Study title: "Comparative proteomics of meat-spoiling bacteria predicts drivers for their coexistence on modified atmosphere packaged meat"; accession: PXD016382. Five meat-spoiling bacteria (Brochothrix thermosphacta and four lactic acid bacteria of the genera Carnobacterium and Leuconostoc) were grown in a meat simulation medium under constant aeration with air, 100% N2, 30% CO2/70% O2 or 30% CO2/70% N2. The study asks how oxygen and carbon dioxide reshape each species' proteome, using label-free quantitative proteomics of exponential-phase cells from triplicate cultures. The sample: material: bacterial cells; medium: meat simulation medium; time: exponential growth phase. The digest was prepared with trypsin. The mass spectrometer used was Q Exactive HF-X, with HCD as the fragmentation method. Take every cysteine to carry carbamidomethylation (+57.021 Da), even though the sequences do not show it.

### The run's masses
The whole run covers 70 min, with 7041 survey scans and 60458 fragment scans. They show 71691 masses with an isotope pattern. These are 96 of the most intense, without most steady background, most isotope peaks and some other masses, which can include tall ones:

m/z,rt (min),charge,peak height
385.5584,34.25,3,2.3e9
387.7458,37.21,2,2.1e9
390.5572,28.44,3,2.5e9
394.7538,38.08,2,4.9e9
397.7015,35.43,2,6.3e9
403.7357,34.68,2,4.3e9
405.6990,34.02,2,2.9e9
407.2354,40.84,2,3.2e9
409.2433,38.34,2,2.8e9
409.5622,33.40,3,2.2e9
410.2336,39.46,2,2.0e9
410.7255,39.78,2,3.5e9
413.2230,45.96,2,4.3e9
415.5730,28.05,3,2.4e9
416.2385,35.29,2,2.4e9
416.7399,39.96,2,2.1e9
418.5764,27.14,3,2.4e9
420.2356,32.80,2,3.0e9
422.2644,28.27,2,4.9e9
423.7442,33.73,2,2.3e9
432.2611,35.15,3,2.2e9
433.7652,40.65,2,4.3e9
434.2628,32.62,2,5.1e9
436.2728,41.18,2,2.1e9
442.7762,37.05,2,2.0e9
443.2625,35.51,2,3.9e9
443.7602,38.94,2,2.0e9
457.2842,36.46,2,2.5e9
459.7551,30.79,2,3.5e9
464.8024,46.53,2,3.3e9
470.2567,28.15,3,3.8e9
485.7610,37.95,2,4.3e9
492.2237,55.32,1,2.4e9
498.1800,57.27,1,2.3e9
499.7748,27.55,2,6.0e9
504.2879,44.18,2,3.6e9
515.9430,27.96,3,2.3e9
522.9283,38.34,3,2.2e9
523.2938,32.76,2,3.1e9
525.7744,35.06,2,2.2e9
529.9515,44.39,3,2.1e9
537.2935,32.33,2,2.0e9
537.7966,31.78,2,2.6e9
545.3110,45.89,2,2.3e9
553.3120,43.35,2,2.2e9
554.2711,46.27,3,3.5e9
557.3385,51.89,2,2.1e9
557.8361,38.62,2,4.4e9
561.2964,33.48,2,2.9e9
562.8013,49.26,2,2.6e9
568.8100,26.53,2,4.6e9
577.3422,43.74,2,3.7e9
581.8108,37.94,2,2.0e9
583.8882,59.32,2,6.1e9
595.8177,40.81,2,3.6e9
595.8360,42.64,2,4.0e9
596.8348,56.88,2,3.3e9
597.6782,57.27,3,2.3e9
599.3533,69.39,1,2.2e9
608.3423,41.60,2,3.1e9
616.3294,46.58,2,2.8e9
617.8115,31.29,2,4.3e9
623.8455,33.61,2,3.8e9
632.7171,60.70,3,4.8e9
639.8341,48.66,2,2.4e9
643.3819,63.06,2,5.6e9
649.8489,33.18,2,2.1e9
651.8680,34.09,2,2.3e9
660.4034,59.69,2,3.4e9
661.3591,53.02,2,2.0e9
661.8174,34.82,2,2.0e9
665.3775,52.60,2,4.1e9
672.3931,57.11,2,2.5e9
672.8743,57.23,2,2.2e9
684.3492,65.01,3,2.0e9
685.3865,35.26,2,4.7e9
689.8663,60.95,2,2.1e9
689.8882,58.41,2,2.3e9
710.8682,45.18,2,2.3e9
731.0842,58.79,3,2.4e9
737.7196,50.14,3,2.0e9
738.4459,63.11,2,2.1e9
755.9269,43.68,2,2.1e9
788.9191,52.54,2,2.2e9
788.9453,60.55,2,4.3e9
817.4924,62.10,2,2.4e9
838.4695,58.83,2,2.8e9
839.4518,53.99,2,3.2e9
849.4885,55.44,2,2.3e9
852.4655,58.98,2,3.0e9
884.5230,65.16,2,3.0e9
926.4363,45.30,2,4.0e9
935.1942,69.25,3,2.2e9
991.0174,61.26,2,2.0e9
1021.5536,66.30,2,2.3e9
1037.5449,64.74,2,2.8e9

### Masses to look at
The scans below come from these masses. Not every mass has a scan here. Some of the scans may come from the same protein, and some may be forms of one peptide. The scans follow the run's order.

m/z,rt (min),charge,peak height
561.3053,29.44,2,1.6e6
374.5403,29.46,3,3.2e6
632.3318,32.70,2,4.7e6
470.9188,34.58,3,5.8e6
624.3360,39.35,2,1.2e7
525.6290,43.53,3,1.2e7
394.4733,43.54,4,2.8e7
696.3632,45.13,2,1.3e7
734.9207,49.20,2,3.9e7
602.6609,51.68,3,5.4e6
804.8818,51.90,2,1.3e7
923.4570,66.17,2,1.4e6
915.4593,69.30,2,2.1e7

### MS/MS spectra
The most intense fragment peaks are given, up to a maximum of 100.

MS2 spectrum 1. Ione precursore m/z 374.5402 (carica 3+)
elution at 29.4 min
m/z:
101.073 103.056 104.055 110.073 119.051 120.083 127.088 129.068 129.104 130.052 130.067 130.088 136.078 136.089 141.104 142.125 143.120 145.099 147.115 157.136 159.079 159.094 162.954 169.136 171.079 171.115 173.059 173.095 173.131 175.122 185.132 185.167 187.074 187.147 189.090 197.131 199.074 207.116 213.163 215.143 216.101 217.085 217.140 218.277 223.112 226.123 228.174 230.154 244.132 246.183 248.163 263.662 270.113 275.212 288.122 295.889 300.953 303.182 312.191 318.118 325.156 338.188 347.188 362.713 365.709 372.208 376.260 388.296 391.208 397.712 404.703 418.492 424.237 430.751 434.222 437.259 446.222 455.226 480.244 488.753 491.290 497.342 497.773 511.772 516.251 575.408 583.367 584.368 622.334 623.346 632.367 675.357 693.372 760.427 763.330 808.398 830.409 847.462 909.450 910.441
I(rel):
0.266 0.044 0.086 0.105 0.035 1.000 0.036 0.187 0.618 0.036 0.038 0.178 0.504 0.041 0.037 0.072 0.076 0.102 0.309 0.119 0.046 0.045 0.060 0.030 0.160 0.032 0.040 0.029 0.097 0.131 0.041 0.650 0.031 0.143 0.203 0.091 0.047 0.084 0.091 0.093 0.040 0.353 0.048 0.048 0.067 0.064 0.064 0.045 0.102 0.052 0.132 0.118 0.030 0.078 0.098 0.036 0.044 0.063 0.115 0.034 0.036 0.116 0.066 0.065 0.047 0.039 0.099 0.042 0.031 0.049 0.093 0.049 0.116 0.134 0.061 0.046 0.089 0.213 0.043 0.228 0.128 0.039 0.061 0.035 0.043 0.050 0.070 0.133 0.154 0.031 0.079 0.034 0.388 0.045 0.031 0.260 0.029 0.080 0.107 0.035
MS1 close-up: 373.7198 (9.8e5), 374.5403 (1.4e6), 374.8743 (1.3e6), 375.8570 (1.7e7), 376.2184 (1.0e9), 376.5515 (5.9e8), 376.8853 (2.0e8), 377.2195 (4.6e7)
Sequences that fit:
- VITDAMDKTK | confident, 99%
Fragment ions:
m/z 147.115: y(1)
m/z 248.163: y(2)
m/z 376.260: y(3)
m/z 491.290: y(4)
m/z 622.334: y(5)
m/z 693.372: y(6)
m/z 347.188: y(6)++
m/z 808.398: y(7)
m/z 404.703: y(7)++
m/z 909.450: y(8)
m/z 455.226: y(8)++
m/z 511.772: y(9)++
m/z 213.163: b(2)
m/z 129.104: y(1)-H2O
m/z 130.088: y(1)-NH3
m/z 230.154: y(2)-H2O
m/z 675.357: y(6)-H2O
m/z 338.188: y(6)-H2O++
m/z 446.222: y(8)-H2O++
m/z 185.167: a(2)
m/z 270.113: int TDA-H2O
m/z 288.122: int TDA
m/z 318.118: int DAM
m/z 104.055: imm. M
Probably co-isolated: GAFSQDEIKK, 3+, precursor 374.87. Ions: b(2) 129.068, y(2) 275.212, y(3) 388.296, y(5) 632.367, y(6) 760.427, y(7) 847.462

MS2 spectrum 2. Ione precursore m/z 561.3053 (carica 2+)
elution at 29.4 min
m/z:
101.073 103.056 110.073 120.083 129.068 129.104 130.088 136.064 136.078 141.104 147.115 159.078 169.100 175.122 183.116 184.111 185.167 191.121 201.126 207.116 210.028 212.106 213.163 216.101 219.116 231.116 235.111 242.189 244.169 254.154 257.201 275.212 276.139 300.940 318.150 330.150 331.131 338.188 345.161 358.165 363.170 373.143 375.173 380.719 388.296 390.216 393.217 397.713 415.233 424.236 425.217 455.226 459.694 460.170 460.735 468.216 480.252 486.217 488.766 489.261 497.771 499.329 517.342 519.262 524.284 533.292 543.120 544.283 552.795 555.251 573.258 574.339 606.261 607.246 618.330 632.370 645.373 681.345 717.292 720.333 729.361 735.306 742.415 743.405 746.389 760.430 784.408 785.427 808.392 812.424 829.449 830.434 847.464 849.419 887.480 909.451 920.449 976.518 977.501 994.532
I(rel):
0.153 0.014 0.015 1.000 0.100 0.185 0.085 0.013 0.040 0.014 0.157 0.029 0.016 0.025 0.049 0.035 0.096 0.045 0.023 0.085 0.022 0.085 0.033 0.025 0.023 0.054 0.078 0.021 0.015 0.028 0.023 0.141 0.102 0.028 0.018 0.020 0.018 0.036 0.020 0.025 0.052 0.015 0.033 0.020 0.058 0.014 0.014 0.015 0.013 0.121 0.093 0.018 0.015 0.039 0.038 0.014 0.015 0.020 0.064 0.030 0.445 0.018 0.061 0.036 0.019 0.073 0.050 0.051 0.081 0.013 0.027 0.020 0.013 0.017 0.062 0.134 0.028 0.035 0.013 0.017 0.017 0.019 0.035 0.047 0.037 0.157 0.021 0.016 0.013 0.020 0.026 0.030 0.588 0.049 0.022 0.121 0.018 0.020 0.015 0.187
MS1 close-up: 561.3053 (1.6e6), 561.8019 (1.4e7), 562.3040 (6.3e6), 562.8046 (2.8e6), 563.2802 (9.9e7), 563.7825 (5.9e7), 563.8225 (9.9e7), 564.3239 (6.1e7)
Same neutral mass as scan 1, in a different charge state and at about the same time. The peaks in common include that scan's b(2), y(1), y(7), y(8) and y(8)++.
Sequences that fit:
- VITDAMDKTK | probable, 85%
Fragment ions:
m/z 147.115: y(1)
m/z 808.392: y(7)
m/z 909.451: y(8)
m/z 455.226: y(8)++
m/z 213.163: b(2)
m/z 129.104: y(1)-H2O
m/z 130.088: y(1)-NH3
m/z 338.188: y(6)-H2O++
m/z 185.167: a(2)
m/z 552.795: precursor-NH3++
Probably co-isolated: GAFSQDEIKK, 2+, precursor 561.80. Ions: b(2) 129.068, y(2) 275.212, b(3) 276.139, b(4) 363.170, y(3) 388.296, y(4) 517.342, b(6) 606.261, y(5) 632.370, b(7) 735.306, y(6) 760.430, y(7) 847.464, y(8) 994.532

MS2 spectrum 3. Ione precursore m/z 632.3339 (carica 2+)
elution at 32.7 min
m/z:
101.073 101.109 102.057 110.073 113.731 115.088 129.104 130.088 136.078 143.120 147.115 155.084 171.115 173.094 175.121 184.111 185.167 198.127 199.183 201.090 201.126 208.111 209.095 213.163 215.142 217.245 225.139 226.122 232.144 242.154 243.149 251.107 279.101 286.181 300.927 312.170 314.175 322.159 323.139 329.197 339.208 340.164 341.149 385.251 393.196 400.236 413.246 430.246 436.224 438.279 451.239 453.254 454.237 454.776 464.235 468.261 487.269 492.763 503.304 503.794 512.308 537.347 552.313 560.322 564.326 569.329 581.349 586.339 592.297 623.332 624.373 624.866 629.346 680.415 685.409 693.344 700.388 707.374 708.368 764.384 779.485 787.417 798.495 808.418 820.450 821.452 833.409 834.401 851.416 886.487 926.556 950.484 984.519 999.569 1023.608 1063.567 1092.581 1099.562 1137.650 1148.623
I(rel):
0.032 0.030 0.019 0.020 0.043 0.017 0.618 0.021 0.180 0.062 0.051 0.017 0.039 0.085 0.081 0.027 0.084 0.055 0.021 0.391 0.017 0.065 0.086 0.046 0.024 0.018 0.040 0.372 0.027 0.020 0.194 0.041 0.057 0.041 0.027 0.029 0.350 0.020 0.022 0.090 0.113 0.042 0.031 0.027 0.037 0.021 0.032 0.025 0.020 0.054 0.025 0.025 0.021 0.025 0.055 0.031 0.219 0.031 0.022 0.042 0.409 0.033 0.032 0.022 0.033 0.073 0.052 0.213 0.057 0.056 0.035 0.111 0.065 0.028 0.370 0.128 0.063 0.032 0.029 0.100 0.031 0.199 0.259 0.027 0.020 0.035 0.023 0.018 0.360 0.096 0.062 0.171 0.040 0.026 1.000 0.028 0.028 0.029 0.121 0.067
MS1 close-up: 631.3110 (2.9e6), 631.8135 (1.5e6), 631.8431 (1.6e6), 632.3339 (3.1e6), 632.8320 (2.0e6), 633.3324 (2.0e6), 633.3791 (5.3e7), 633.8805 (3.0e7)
Sequences that fit:
- AEIVSATQAAM[Oxidation]R | confident, 99%
Fragment ions:
m/z 175.121: y(1)
m/z 322.159: y(2)
m/z 393.196: y(3)
m/z 464.235: y(4)
m/z 592.297: y(5)
m/z 693.344: y(6)
m/z 764.384: y(7)
m/z 851.416: y(8)
m/z 950.484: y(9)
m/z 1063.567: y(10)
m/z 201.090: b(2)
m/z 314.175: b(3)
m/z 413.246: b(4)
m/z 329.197: y(3)-CH4SO
m/z 400.236: y(4)-CH4SO
m/z 629.346: y(6)-CH4SO
m/z 700.388: y(7)-CH4SO
m/z 787.417: y(8)-CH4SO
m/z 833.409: y(8)-H2O
m/z 886.487: y(9)-CH4SO
m/z 999.569: y(10)-CH4SO
m/z 173.094: a(2)
m/z 286.181: a(3)
m/z 385.251: a(4)
m/z 101.073: imm. Q
m/z 102.057: imm. E

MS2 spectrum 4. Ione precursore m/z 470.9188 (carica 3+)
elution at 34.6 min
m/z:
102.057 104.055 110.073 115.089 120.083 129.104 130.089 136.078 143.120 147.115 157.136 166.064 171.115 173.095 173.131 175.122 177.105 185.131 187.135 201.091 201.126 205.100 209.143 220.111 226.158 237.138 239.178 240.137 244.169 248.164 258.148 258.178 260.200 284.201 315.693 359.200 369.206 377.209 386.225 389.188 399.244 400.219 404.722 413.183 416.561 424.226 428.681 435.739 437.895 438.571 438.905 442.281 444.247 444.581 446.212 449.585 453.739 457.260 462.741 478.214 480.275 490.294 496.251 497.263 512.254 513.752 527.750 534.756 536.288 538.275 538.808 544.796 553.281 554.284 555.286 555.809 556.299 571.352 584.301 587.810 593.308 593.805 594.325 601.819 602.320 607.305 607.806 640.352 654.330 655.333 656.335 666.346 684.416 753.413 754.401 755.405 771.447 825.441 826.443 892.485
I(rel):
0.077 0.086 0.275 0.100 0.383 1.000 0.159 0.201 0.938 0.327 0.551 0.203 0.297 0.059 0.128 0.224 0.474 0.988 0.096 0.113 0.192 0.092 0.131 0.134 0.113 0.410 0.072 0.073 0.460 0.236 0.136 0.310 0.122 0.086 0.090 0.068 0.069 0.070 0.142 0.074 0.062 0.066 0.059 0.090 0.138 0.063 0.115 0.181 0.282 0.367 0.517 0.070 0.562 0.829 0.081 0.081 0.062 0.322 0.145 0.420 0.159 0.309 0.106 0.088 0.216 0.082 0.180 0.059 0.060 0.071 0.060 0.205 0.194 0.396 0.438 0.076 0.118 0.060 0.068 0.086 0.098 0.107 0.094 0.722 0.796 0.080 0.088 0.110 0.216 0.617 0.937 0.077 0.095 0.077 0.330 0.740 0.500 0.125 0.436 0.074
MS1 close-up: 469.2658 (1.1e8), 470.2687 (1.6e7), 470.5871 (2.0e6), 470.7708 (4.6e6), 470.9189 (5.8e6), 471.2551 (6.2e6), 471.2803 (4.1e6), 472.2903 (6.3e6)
Sequences that fit:
- VHVM[Oxidation]GYHDVLPK | confident, 99%
Fragment ions:
m/z 147.115: y(1)
m/z 244.169: y(2)
m/z 571.352: y(5)
m/z 538.275: y(9)++
m/z 587.810: y(10)++
m/z 656.335: y(11)++
m/z 437.895: y(11)+++
m/z 237.138: b(2)
m/z 478.214: b(8)++
m/z 527.750: b(9)++
m/z 129.104: y(1)-H2O
m/z 130.089: y(1)-NH3
m/z 226.158: y(2)-H2O
m/z 555.809: y(10)-CH4SO++
m/z 209.143: a(2)
m/z 449.585: precursor-CH4SO+++
m/z 104.055: imm. M
m/z 110.073: imm. H
m/z 136.078: imm. Y

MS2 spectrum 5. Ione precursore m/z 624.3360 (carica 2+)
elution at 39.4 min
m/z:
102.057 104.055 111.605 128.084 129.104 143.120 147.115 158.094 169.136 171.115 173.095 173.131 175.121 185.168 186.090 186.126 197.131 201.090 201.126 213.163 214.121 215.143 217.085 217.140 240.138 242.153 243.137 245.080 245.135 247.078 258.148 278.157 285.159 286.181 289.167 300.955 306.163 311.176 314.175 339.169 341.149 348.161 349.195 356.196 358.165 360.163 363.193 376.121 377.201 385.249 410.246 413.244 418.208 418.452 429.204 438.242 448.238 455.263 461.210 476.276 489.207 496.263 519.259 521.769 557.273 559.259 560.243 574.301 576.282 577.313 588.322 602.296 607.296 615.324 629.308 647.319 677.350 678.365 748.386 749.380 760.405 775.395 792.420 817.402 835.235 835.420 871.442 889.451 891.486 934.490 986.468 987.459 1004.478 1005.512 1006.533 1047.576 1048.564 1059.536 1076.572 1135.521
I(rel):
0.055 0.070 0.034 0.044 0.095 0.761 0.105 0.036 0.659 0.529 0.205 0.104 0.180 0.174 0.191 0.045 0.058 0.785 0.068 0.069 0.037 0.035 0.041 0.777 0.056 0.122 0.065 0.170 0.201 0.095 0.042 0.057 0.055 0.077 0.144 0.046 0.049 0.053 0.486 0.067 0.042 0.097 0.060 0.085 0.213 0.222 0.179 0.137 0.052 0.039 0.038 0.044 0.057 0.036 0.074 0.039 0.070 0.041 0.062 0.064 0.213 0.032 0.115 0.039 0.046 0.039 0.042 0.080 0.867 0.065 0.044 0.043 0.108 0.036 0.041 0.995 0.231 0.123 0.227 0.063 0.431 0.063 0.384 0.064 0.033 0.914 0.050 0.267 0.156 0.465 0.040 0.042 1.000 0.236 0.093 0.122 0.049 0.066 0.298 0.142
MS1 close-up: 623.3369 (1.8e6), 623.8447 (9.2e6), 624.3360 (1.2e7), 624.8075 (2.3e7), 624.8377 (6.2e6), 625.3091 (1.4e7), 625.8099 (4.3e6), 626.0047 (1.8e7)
Against scan 3, this peptide measures about 16.00 Da lighter. Shared peaks include that scan's b(2), b(3), b(4) and y(1). Shifted by that mass: scan 3's y(2) to 306.163, y(3) to 377.201, y(4) to 448.238, y(6) to 677.350, y(7) to 748.386.
Sequences that fit:
- AEIVSATQAAMR | confident, 99%
Fragment ions:
m/z 175.121: y(1)
m/z 306.163: y(2)
m/z 377.201: y(3)
m/z 448.238: y(4)
m/z 677.350: y(6)
m/z 748.386: y(7)
m/z 835.420: y(8)
m/z 934.490: y(9)
m/z 1047.576: y(10)
m/z 201.090: b(2)
m/z 314.175: b(3)
m/z 413.244: b(4)
m/z 158.094: y(1)-NH3
m/z 817.402: y(8)-H2O
m/z 173.095: a(2)
m/z 286.181: a(3)
m/z 385.249: a(4)
m/z 615.324: precursor-H2O++
m/z 240.138: int VSA-H2O
m/z 258.148: int VSA
m/z 102.057: imm. E
m/z 104.055: imm. M
Probably co-isolated: LMDELAGTENR, 2+, precursor 624.81. Ions: b(2) 245.135, y(2) 289.167, b(3) 360.163, y(3) 418.208, b(4) 489.207, y(4) 519.259, y(5) 576.282, b(5) 602.296, y(6) 647.319, y(7) 760.405, y(8) 889.451, y(9) 1004.478, y(10) 1135.521

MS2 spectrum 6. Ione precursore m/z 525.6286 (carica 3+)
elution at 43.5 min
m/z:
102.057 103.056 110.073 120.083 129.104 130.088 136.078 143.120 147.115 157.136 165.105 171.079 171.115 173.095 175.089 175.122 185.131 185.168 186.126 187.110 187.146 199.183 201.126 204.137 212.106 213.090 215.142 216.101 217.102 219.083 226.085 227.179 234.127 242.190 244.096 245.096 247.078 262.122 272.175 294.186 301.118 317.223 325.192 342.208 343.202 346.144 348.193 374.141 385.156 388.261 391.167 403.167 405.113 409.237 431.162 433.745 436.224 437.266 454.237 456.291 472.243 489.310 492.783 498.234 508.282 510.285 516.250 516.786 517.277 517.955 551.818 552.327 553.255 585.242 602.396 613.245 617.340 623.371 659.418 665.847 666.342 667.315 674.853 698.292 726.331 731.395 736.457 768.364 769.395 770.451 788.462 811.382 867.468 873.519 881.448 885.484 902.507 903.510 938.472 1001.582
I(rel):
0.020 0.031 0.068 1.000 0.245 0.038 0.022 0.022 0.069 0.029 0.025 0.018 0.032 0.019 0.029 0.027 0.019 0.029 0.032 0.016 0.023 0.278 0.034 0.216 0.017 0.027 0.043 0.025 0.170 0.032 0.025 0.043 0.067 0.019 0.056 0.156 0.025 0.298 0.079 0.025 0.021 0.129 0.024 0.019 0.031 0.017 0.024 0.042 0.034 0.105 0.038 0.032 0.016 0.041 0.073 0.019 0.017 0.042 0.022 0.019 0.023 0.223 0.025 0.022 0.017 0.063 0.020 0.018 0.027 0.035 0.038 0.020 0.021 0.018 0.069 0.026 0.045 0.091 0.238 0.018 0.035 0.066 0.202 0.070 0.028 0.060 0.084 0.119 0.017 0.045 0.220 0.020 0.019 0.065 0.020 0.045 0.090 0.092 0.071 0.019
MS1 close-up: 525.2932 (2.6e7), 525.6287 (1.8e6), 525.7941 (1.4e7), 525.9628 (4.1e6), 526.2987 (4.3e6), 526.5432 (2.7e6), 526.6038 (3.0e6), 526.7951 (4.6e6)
Sequences that fit:
- LIDMTQHLLTHPR | confident, 99%
Fragment ions:
m/z 175.122: y(1)
m/z 272.175: y(2)
m/z 409.237: y(3)
m/z 510.285: y(4)
m/z 623.371: y(5)
m/z 736.457: y(6)
m/z 873.519: y(7)
m/z 437.266: y(7)++
m/z 1001.582: y(8)
m/z 551.818: y(9)++
m/z 617.340: y(10)++
m/z 674.853: y(11)++
m/z 731.395: y(12)++
m/z 227.179: b(2)
m/z 342.208: b(3)
m/z 492.783: y(8)-NH3++
m/z 665.847: y(11)-H2O++
m/z 666.342: y(11)-NH3++
m/z 199.183: a(2)
m/z 110.073: imm. H

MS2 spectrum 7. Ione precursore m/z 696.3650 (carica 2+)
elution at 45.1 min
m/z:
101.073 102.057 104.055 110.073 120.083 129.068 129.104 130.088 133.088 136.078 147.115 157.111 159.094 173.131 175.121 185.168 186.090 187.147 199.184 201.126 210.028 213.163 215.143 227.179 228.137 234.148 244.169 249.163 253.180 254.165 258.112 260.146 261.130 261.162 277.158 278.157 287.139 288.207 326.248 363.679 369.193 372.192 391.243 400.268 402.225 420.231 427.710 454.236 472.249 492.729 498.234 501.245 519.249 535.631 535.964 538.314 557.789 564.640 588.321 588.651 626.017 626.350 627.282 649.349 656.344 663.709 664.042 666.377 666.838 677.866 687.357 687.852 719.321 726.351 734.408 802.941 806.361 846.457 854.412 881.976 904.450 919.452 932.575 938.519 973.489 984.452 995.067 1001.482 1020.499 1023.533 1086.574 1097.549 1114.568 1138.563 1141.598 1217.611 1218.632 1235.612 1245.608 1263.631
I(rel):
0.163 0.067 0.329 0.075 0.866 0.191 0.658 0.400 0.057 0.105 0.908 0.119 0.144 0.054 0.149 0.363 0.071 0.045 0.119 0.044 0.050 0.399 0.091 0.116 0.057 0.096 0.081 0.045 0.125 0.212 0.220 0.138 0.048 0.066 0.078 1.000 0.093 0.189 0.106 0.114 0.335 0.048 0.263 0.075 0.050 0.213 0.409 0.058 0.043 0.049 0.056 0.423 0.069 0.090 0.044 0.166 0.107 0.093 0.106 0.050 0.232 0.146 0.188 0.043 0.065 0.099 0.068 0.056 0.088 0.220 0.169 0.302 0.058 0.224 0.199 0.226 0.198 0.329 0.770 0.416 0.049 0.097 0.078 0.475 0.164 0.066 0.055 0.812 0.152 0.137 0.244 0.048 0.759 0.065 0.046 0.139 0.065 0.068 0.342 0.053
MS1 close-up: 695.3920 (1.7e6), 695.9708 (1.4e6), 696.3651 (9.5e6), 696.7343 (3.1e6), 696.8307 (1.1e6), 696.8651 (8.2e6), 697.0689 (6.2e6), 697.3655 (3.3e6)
Sequences that fit:
- RPDEEVQFLMK | confident, 99%
Fragment ions:
m/z 147.115: y(1)
m/z 278.157: y(2)
m/z 391.243: y(3)
m/z 538.314: y(4)
m/z 666.377: y(5)
m/z 1023.533: y(8)
m/z 1138.563: y(9)
m/z 1235.612: y(10)
m/z 254.165: b(2)
m/z 369.193: b(3)
m/z 498.234: b(4)
m/z 627.282: b(5)
m/z 726.351: b(6)
m/z 363.679: b(6)++
m/z 854.412: b(7)
m/z 427.710: b(7)++
m/z 1001.482: b(8)
m/z 501.245: b(8)++
m/z 1114.568: b(9)
m/z 557.789: b(9)++
m/z 1245.608: b(10)
m/z 129.104: y(1)-H2O
m/z 130.088: y(1)-NH3
m/z 260.146: y(2)-H2O
m/z 261.130: y(2)-NH3
m/z 649.349: y(5)-NH3
m/z 1217.611: y(10)-H2O
m/z 984.452: b(8)-NH3
m/z 492.729: b(8)-NH3++
m/z 1097.549: b(9)-NH3
m/z 973.489: a(8)
m/z 1086.574: a(9)
m/z 687.357: precursor-H2O++
m/z 687.852: precursor-NH3++
m/z 228.137: int VQ
m/z 261.162: int FL
m/z 101.073: imm. Q
m/z 102.057: imm. E
m/z 104.055: imm. M
m/z 120.083: imm. F

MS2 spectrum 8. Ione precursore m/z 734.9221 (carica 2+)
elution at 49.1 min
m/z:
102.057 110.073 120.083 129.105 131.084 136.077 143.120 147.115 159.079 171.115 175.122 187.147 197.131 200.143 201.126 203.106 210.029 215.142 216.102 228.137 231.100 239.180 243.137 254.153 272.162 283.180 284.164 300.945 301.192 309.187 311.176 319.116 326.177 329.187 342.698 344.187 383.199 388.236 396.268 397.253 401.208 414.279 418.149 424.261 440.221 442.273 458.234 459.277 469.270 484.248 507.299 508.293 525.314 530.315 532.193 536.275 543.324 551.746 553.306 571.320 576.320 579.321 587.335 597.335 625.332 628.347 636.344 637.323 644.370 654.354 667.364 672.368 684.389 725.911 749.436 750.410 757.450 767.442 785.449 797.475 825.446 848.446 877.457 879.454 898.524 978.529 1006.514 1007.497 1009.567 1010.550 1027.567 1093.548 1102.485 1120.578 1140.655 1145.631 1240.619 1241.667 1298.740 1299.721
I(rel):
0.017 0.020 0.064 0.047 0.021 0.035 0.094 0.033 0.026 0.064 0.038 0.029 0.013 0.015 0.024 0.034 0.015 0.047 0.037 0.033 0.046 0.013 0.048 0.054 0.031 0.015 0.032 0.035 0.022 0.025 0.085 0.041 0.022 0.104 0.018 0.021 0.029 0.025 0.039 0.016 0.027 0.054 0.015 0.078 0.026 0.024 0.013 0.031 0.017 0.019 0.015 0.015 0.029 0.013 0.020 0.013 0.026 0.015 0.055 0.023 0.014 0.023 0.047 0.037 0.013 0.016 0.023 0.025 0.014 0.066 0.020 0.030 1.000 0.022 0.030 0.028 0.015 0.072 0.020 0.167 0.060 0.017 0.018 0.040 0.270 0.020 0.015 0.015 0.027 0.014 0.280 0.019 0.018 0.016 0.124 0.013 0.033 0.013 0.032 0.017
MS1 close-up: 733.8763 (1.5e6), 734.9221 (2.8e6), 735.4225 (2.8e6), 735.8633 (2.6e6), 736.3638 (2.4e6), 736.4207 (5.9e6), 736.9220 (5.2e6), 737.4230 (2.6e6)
Sequences that fit:
- GIGTLETLPGAAGGVR | confident, 99%
Fragment ions:
m/z 175.122: y(1)
m/z 388.236: y(4)
m/z 459.277: y(5)
m/z 530.315: y(6)
m/z 587.335: y(7)
m/z 684.389: y(8)
m/z 342.698: y(8)++
m/z 797.475: y(9)
m/z 898.524: y(10)
m/z 1027.567: y(11)
m/z 1140.655: y(12)
m/z 171.115: b(2)
m/z 228.137: b(3)
m/z 329.187: b(4)
m/z 442.273: b(5)
m/z 571.320: b(6)
m/z 672.368: b(7)
m/z 785.449: b(8)
m/z 667.364: y(8)-NH3
m/z 1009.567: y(11)-H2O
m/z 311.176: b(4)-H2O
m/z 424.261: b(5)-H2O
m/z 553.306: b(6)-H2O
m/z 654.354: b(7)-H2O
m/z 767.442: b(8)-H2O
m/z 143.120: a(2)
m/z 200.143: a(3)
m/z 301.192: a(4)
m/z 414.279: a(5)
m/z 543.324: a(6)
m/z 644.370: a(7)
m/z 725.911: precursor-H2O++
m/z 131.084: int GT-CO
m/z 159.079: int GT
m/z 187.147: int TL-CO
m/z 197.131: int TL-H2O
m/z 215.142: int TL
m/z 243.137: int LE
m/z 254.153: int IGT-H2O
m/z 272.162: int IGT
m/z 326.177: int TLE-H2O
m/z 344.187: int TLE
m/z 401.208: int GTLE
m/z 102.057: imm. E
Probably co-isolated: TEFDVELTSAGSSK, 2+, precursor 735.86. Ions: y(1) 147.115, b(2) 231.100, y(6) 536.275, y(7) 637.323, y(8) 750.410, y(9) 879.454, y(10) 978.529, y(11) 1093.548, y(12) 1240.619

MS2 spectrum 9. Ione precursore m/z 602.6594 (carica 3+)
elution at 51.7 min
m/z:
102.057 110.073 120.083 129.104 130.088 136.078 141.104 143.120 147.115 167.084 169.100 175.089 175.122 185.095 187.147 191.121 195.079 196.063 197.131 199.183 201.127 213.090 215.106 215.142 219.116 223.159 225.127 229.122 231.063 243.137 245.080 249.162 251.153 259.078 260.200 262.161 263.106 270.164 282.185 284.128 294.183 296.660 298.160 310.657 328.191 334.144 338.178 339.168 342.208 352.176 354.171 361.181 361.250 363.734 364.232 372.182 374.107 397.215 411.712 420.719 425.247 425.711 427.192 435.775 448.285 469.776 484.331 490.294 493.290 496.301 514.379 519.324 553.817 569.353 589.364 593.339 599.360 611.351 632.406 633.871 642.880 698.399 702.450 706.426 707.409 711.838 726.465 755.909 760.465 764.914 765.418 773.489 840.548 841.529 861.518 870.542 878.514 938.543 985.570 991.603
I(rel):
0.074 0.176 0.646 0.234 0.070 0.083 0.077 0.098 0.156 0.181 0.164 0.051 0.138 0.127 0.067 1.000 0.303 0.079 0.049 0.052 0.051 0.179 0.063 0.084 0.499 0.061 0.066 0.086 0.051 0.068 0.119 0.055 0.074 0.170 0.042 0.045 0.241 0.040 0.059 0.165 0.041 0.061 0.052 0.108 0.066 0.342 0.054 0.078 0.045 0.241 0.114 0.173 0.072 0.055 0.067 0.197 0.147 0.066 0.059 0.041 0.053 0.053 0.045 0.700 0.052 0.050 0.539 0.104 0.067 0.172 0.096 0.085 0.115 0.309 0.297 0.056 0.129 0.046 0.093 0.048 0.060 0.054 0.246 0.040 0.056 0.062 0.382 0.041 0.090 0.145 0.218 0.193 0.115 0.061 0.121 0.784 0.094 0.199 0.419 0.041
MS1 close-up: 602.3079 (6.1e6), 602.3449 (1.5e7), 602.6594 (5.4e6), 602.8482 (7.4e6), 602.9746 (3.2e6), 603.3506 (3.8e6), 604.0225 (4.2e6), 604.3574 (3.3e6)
Sequences that fit:
- HLMTHTFPDPDLLIR | confident, 99%
Fragment ions:
m/z 175.122: y(1)
m/z 514.379: y(4)
m/z 726.465: y(6)
m/z 363.734: y(6)++
m/z 938.543: y(8)
m/z 469.776: y(8)++
m/z 251.153: b(2)
m/z 310.657: b(5)++
m/z 361.181: b(6)++
m/z 352.176: b(6)-H2O++
m/z 425.711: b(7)-H2O++
m/z 223.159: a(2)
m/z 110.073: imm. H
m/z 120.083: imm. F
Probably co-isolated: AFDPAIVETIK, 2+, precursor 602.34. Ions: y(1) 147.115, b(2) 219.116, y(2) 260.200, b(3) 334.144, y(3) 361.250, y(4) 490.294, y(5) 589.364, y(6) 702.450, y(7) 773.489, y(8) 870.542, y(9) 985.570

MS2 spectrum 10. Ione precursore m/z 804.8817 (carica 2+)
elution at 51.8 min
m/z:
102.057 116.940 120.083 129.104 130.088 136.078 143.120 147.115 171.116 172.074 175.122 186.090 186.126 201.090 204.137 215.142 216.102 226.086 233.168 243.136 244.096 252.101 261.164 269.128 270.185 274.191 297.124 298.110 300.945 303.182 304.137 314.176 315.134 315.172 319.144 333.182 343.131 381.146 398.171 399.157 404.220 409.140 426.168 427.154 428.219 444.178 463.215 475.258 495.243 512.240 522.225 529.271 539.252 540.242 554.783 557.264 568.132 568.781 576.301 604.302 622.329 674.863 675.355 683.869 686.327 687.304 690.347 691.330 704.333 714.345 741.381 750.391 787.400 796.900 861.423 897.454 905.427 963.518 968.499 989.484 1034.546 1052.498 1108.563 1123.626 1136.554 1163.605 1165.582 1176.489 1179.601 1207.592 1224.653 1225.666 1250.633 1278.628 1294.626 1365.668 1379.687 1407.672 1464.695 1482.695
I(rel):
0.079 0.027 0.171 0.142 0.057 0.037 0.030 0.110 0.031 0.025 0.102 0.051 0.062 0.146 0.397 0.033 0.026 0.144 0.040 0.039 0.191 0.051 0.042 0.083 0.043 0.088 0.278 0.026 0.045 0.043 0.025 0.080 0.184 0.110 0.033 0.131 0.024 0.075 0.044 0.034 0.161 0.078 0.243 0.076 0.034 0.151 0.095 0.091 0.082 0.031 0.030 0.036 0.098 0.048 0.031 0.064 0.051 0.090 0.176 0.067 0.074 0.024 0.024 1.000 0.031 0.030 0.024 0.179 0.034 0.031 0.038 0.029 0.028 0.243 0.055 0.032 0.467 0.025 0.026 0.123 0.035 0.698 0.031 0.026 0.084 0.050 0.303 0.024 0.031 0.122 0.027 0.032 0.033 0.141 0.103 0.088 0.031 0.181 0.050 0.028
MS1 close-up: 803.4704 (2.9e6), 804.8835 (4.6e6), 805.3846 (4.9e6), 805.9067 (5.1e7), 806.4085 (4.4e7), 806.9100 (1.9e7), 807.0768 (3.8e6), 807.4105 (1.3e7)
Sequences that fit:
- ENAELFVDDLCQR | confident, 99%
Fragment ions:
m/z 175.122: y(1)
m/z 303.182: y(2)
m/z 463.215: y(3)
m/z 576.301: y(4)
m/z 691.330: y(5)
m/z 905.427: y(7)
m/z 1052.498: y(8)
m/z 1165.582: y(9)
m/z 1294.626: y(10)
m/z 1365.668: y(11)
m/z 244.096: b(2)
m/z 315.134: b(3)
m/z 444.178: b(4)
m/z 557.264: b(5)
m/z 704.333: b(6)
m/z 226.086: b(2)-H2O
m/z 297.124: b(3)-H2O
m/z 298.110: b(3)-NH3
m/z 426.168: b(4)-H2O
m/z 427.154: b(4)-NH3
m/z 539.252: b(5)-H2O
m/z 540.242: b(5)-NH3
m/z 686.327: b(6)-H2O
m/z 687.304: b(6)-NH3
m/z 102.057: a(1)
m/z 216.102: a(2)
m/z 529.271: a(5)
m/z 186.090: int NA
m/z 201.090: int AE
m/z 215.142: int EL-CO
m/z 233.168: int LF-CO
m/z 243.136: int EL
m/z 261.164: int LF
m/z 314.176: int AEL
m/z 428.219: int NAEL
m/z 120.083: imm. F

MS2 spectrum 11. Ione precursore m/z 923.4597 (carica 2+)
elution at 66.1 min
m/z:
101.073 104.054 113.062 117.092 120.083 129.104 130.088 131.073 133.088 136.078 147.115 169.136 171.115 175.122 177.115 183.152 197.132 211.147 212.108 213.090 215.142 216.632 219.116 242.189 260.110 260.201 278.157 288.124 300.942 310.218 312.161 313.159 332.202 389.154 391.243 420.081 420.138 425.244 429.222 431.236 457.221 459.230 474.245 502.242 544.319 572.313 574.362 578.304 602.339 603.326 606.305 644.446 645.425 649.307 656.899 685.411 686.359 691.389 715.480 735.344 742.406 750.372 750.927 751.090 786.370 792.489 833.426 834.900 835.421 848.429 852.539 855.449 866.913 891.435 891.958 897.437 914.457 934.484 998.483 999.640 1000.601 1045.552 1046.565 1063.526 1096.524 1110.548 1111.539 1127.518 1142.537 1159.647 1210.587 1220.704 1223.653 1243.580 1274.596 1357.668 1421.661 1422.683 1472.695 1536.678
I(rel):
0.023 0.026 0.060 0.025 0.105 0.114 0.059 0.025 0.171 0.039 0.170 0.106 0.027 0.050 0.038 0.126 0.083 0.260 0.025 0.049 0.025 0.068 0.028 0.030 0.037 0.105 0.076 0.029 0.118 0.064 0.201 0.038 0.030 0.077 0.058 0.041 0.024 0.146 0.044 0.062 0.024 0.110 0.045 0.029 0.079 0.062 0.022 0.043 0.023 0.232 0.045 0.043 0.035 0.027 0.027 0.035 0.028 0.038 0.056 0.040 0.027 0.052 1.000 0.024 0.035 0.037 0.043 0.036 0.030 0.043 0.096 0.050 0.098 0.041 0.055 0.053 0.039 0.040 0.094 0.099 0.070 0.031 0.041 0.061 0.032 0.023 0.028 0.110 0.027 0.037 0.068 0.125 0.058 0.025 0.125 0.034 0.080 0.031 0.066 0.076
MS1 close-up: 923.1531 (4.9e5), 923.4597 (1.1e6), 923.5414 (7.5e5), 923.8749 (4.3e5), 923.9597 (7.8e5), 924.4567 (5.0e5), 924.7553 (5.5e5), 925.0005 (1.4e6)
Sequences that fit:
- LPVDFFETFM[Oxidation]PDLMK | confident, 99%
Fragment ions:
m/z 147.115: y(1)
m/z 278.157: y(2)
m/z 391.243: y(3)
m/z 603.326: y(5)
m/z 750.372: y(6)
m/z 897.437: y(7)
m/z 998.483: y(8)
m/z 1127.518: y(9)
m/z 1274.596: y(10)
m/z 1421.661: y(11)
m/z 1536.678: y(12)
m/z 866.913: y(14)++
m/z 211.147: b(2)
m/z 310.218: b(3)
m/z 425.244: b(4)
m/z 572.313: b(5)
m/z 848.429: b(7)
m/z 1243.580: b(10)
m/z 129.104: y(1)-H2O
m/z 130.088: y(1)-NH3
m/z 686.359: y(6)-CH4SO
m/z 934.484: y(8)-CH4SO
m/z 1063.526: y(9)-CH4SO
m/z 1357.668: y(11)-CH4SO
m/z 1472.695: y(12)-CH4SO
m/z 183.152: a(2)
m/z 544.319: a(5)
m/z 914.457: precursor-H2O++
m/z 312.161: int PVD
m/z 459.230: int PVDF
m/z 735.344: int PVDFFE
m/z 104.054: imm. M
m/z 120.083: imm. F

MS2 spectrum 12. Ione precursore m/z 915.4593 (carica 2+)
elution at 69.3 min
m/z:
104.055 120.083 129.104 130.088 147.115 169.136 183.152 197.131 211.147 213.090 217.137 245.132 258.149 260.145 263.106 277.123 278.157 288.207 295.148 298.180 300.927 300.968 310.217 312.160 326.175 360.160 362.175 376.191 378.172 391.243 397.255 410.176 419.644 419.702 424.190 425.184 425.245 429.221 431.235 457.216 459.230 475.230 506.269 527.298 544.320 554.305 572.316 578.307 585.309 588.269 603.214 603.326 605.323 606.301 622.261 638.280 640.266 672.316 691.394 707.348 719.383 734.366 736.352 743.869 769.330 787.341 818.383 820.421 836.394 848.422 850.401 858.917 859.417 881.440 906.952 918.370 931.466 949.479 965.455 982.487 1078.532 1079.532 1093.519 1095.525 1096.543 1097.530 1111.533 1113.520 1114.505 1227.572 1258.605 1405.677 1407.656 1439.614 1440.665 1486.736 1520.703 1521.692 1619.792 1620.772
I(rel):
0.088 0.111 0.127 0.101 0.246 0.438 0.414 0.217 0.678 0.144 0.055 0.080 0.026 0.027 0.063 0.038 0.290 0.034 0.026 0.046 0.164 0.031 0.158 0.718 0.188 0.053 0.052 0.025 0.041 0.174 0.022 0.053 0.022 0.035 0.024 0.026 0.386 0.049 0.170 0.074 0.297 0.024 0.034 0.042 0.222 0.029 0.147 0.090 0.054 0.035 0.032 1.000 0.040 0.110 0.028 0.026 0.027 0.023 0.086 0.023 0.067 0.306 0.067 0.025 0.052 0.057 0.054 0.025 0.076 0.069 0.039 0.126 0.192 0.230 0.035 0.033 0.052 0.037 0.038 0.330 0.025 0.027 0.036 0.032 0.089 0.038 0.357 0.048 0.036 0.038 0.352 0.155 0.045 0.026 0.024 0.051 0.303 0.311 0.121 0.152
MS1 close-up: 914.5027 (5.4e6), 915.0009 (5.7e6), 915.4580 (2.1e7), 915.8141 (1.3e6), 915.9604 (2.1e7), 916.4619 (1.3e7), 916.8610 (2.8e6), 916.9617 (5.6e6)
Relative to scan 11, this peptide measures about 16.00 Da lighter. Shared peaks include scan 11's b(2), b(3), b(4), b(5), y(1), y(2), y(3) and y(5). Shifted by that mass: that scan's y(6) to 734.366, y(7) to 881.440, y(8) to 982.487, y(9) to 1111.533, y(10) to 1258.605.
Sequences that fit:
- LPVDFFETFMPDLMK | confident, 99%
Fragment ions:
m/z 147.115: y(1)
m/z 278.157: y(2)
m/z 391.243: y(3)
m/z 506.269: y(4)
m/z 603.326: y(5)
m/z 734.366: y(6)
m/z 881.440: y(7)
m/z 982.487: y(8)
m/z 1111.533: y(9)
m/z 1258.605: y(10)
m/z 1405.677: y(11)
m/z 1520.703: y(12)
m/z 858.917: y(14)++
m/z 211.147: b(2)
m/z 310.217: b(3)
m/z 425.245: b(4)
m/z 572.316: b(5)
m/z 719.383: b(6)
m/z 949.479: b(8)
m/z 1096.543: b(9)
m/z 129.104: y(1)-H2O
m/z 130.088: y(1)-NH3
m/z 260.145: y(2)-H2O
m/z 585.309: y(5)-H2O
m/z 965.455: y(8)-NH3
m/z 1093.519: y(9)-H2O
m/z 850.401: y(14)-NH3++
m/z 554.305: b(5)-H2O
m/z 931.466: b(8)-H2O
m/z 1078.532: b(9)-H2O
m/z 183.152: a(2)
m/z 544.320: a(5)
m/z 691.394: a(6)
m/z 906.952: precursor-NH3++
m/z 169.136: int PV-CO
m/z 197.131: int PV
m/z 213.090: int PD
m/z 263.106: int DF
m/z 277.123: int FE
m/z 295.148: int FF
m/z 312.160: int PVD
m/z 326.175: int PDL
m/z 360.160: int FET-H2O
m/z 362.175: int VDF
m/z 378.172: int FET
m/z 410.176: int DFF
m/z 424.190: int FFE
m/z 457.216: int MPDL
m/z 459.230: int PVDF
m/z 606.301: int PVDFF
m/z 104.055: imm. M
m/z 120.083: imm. F
m/z 859.417: y(14)++ iso1
m/z 1079.532: b(9)-H2O iso1

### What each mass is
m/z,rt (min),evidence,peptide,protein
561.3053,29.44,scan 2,VITDAMDKTK,Isoprenyl transferase (A0A1D2LV28)
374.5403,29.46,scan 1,VITDAMDKTK,Isoprenyl transferase (A0A1D2LV28)
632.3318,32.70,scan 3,AEIVSATQAAM[Oxidation]R,Isoprenyl transferase (A0A1D2LV28)
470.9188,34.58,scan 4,VHVM[Oxidation]GYHDVLPK,Isoprenyl transferase (A0A1D2LV28)
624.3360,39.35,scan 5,AEIVSATQAAMR,Isoprenyl transferase (A0A1D2LV28)
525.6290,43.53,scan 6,LIDMTQHLLTHPR,purR
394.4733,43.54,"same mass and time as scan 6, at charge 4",LIDMTQHLLTHPR,purR
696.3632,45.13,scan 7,RPDEEVQFLMK,Isoprenyl transferase (A0A1D2LV28)
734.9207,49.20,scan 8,GIGTLETLPGAAGGVR,purR
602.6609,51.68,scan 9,HLMTHTFPDPDLLIR,Isoprenyl transferase (A0A1D2LV28)
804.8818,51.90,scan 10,ENAELFVDDLCQR,purR
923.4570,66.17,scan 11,LPVDFFETFM[Oxidation]PDLMK,Isoprenyl transferase (A0A1D2LV28)
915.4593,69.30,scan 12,LPVDFFETFMPDLMK,Isoprenyl transferase (A0A1D2LV28)

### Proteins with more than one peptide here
- Scans 1, 2, 3, 4, 5, 7, 9, 11 and 12: 6 peptides of Isoprenyl transferase (CNY62_12635, A0A1D2LV28). These scans cover residues 84-109, 114-125, 130-139, 156-167 and 187-201 of its 255 residues.
- Scans 6, 8 and 10: 3 peptides of Pur operon repressor (purR, A0A1D2KF66). These scans cover residues 9-21, 55-70 and 78-90 of its 277 residues.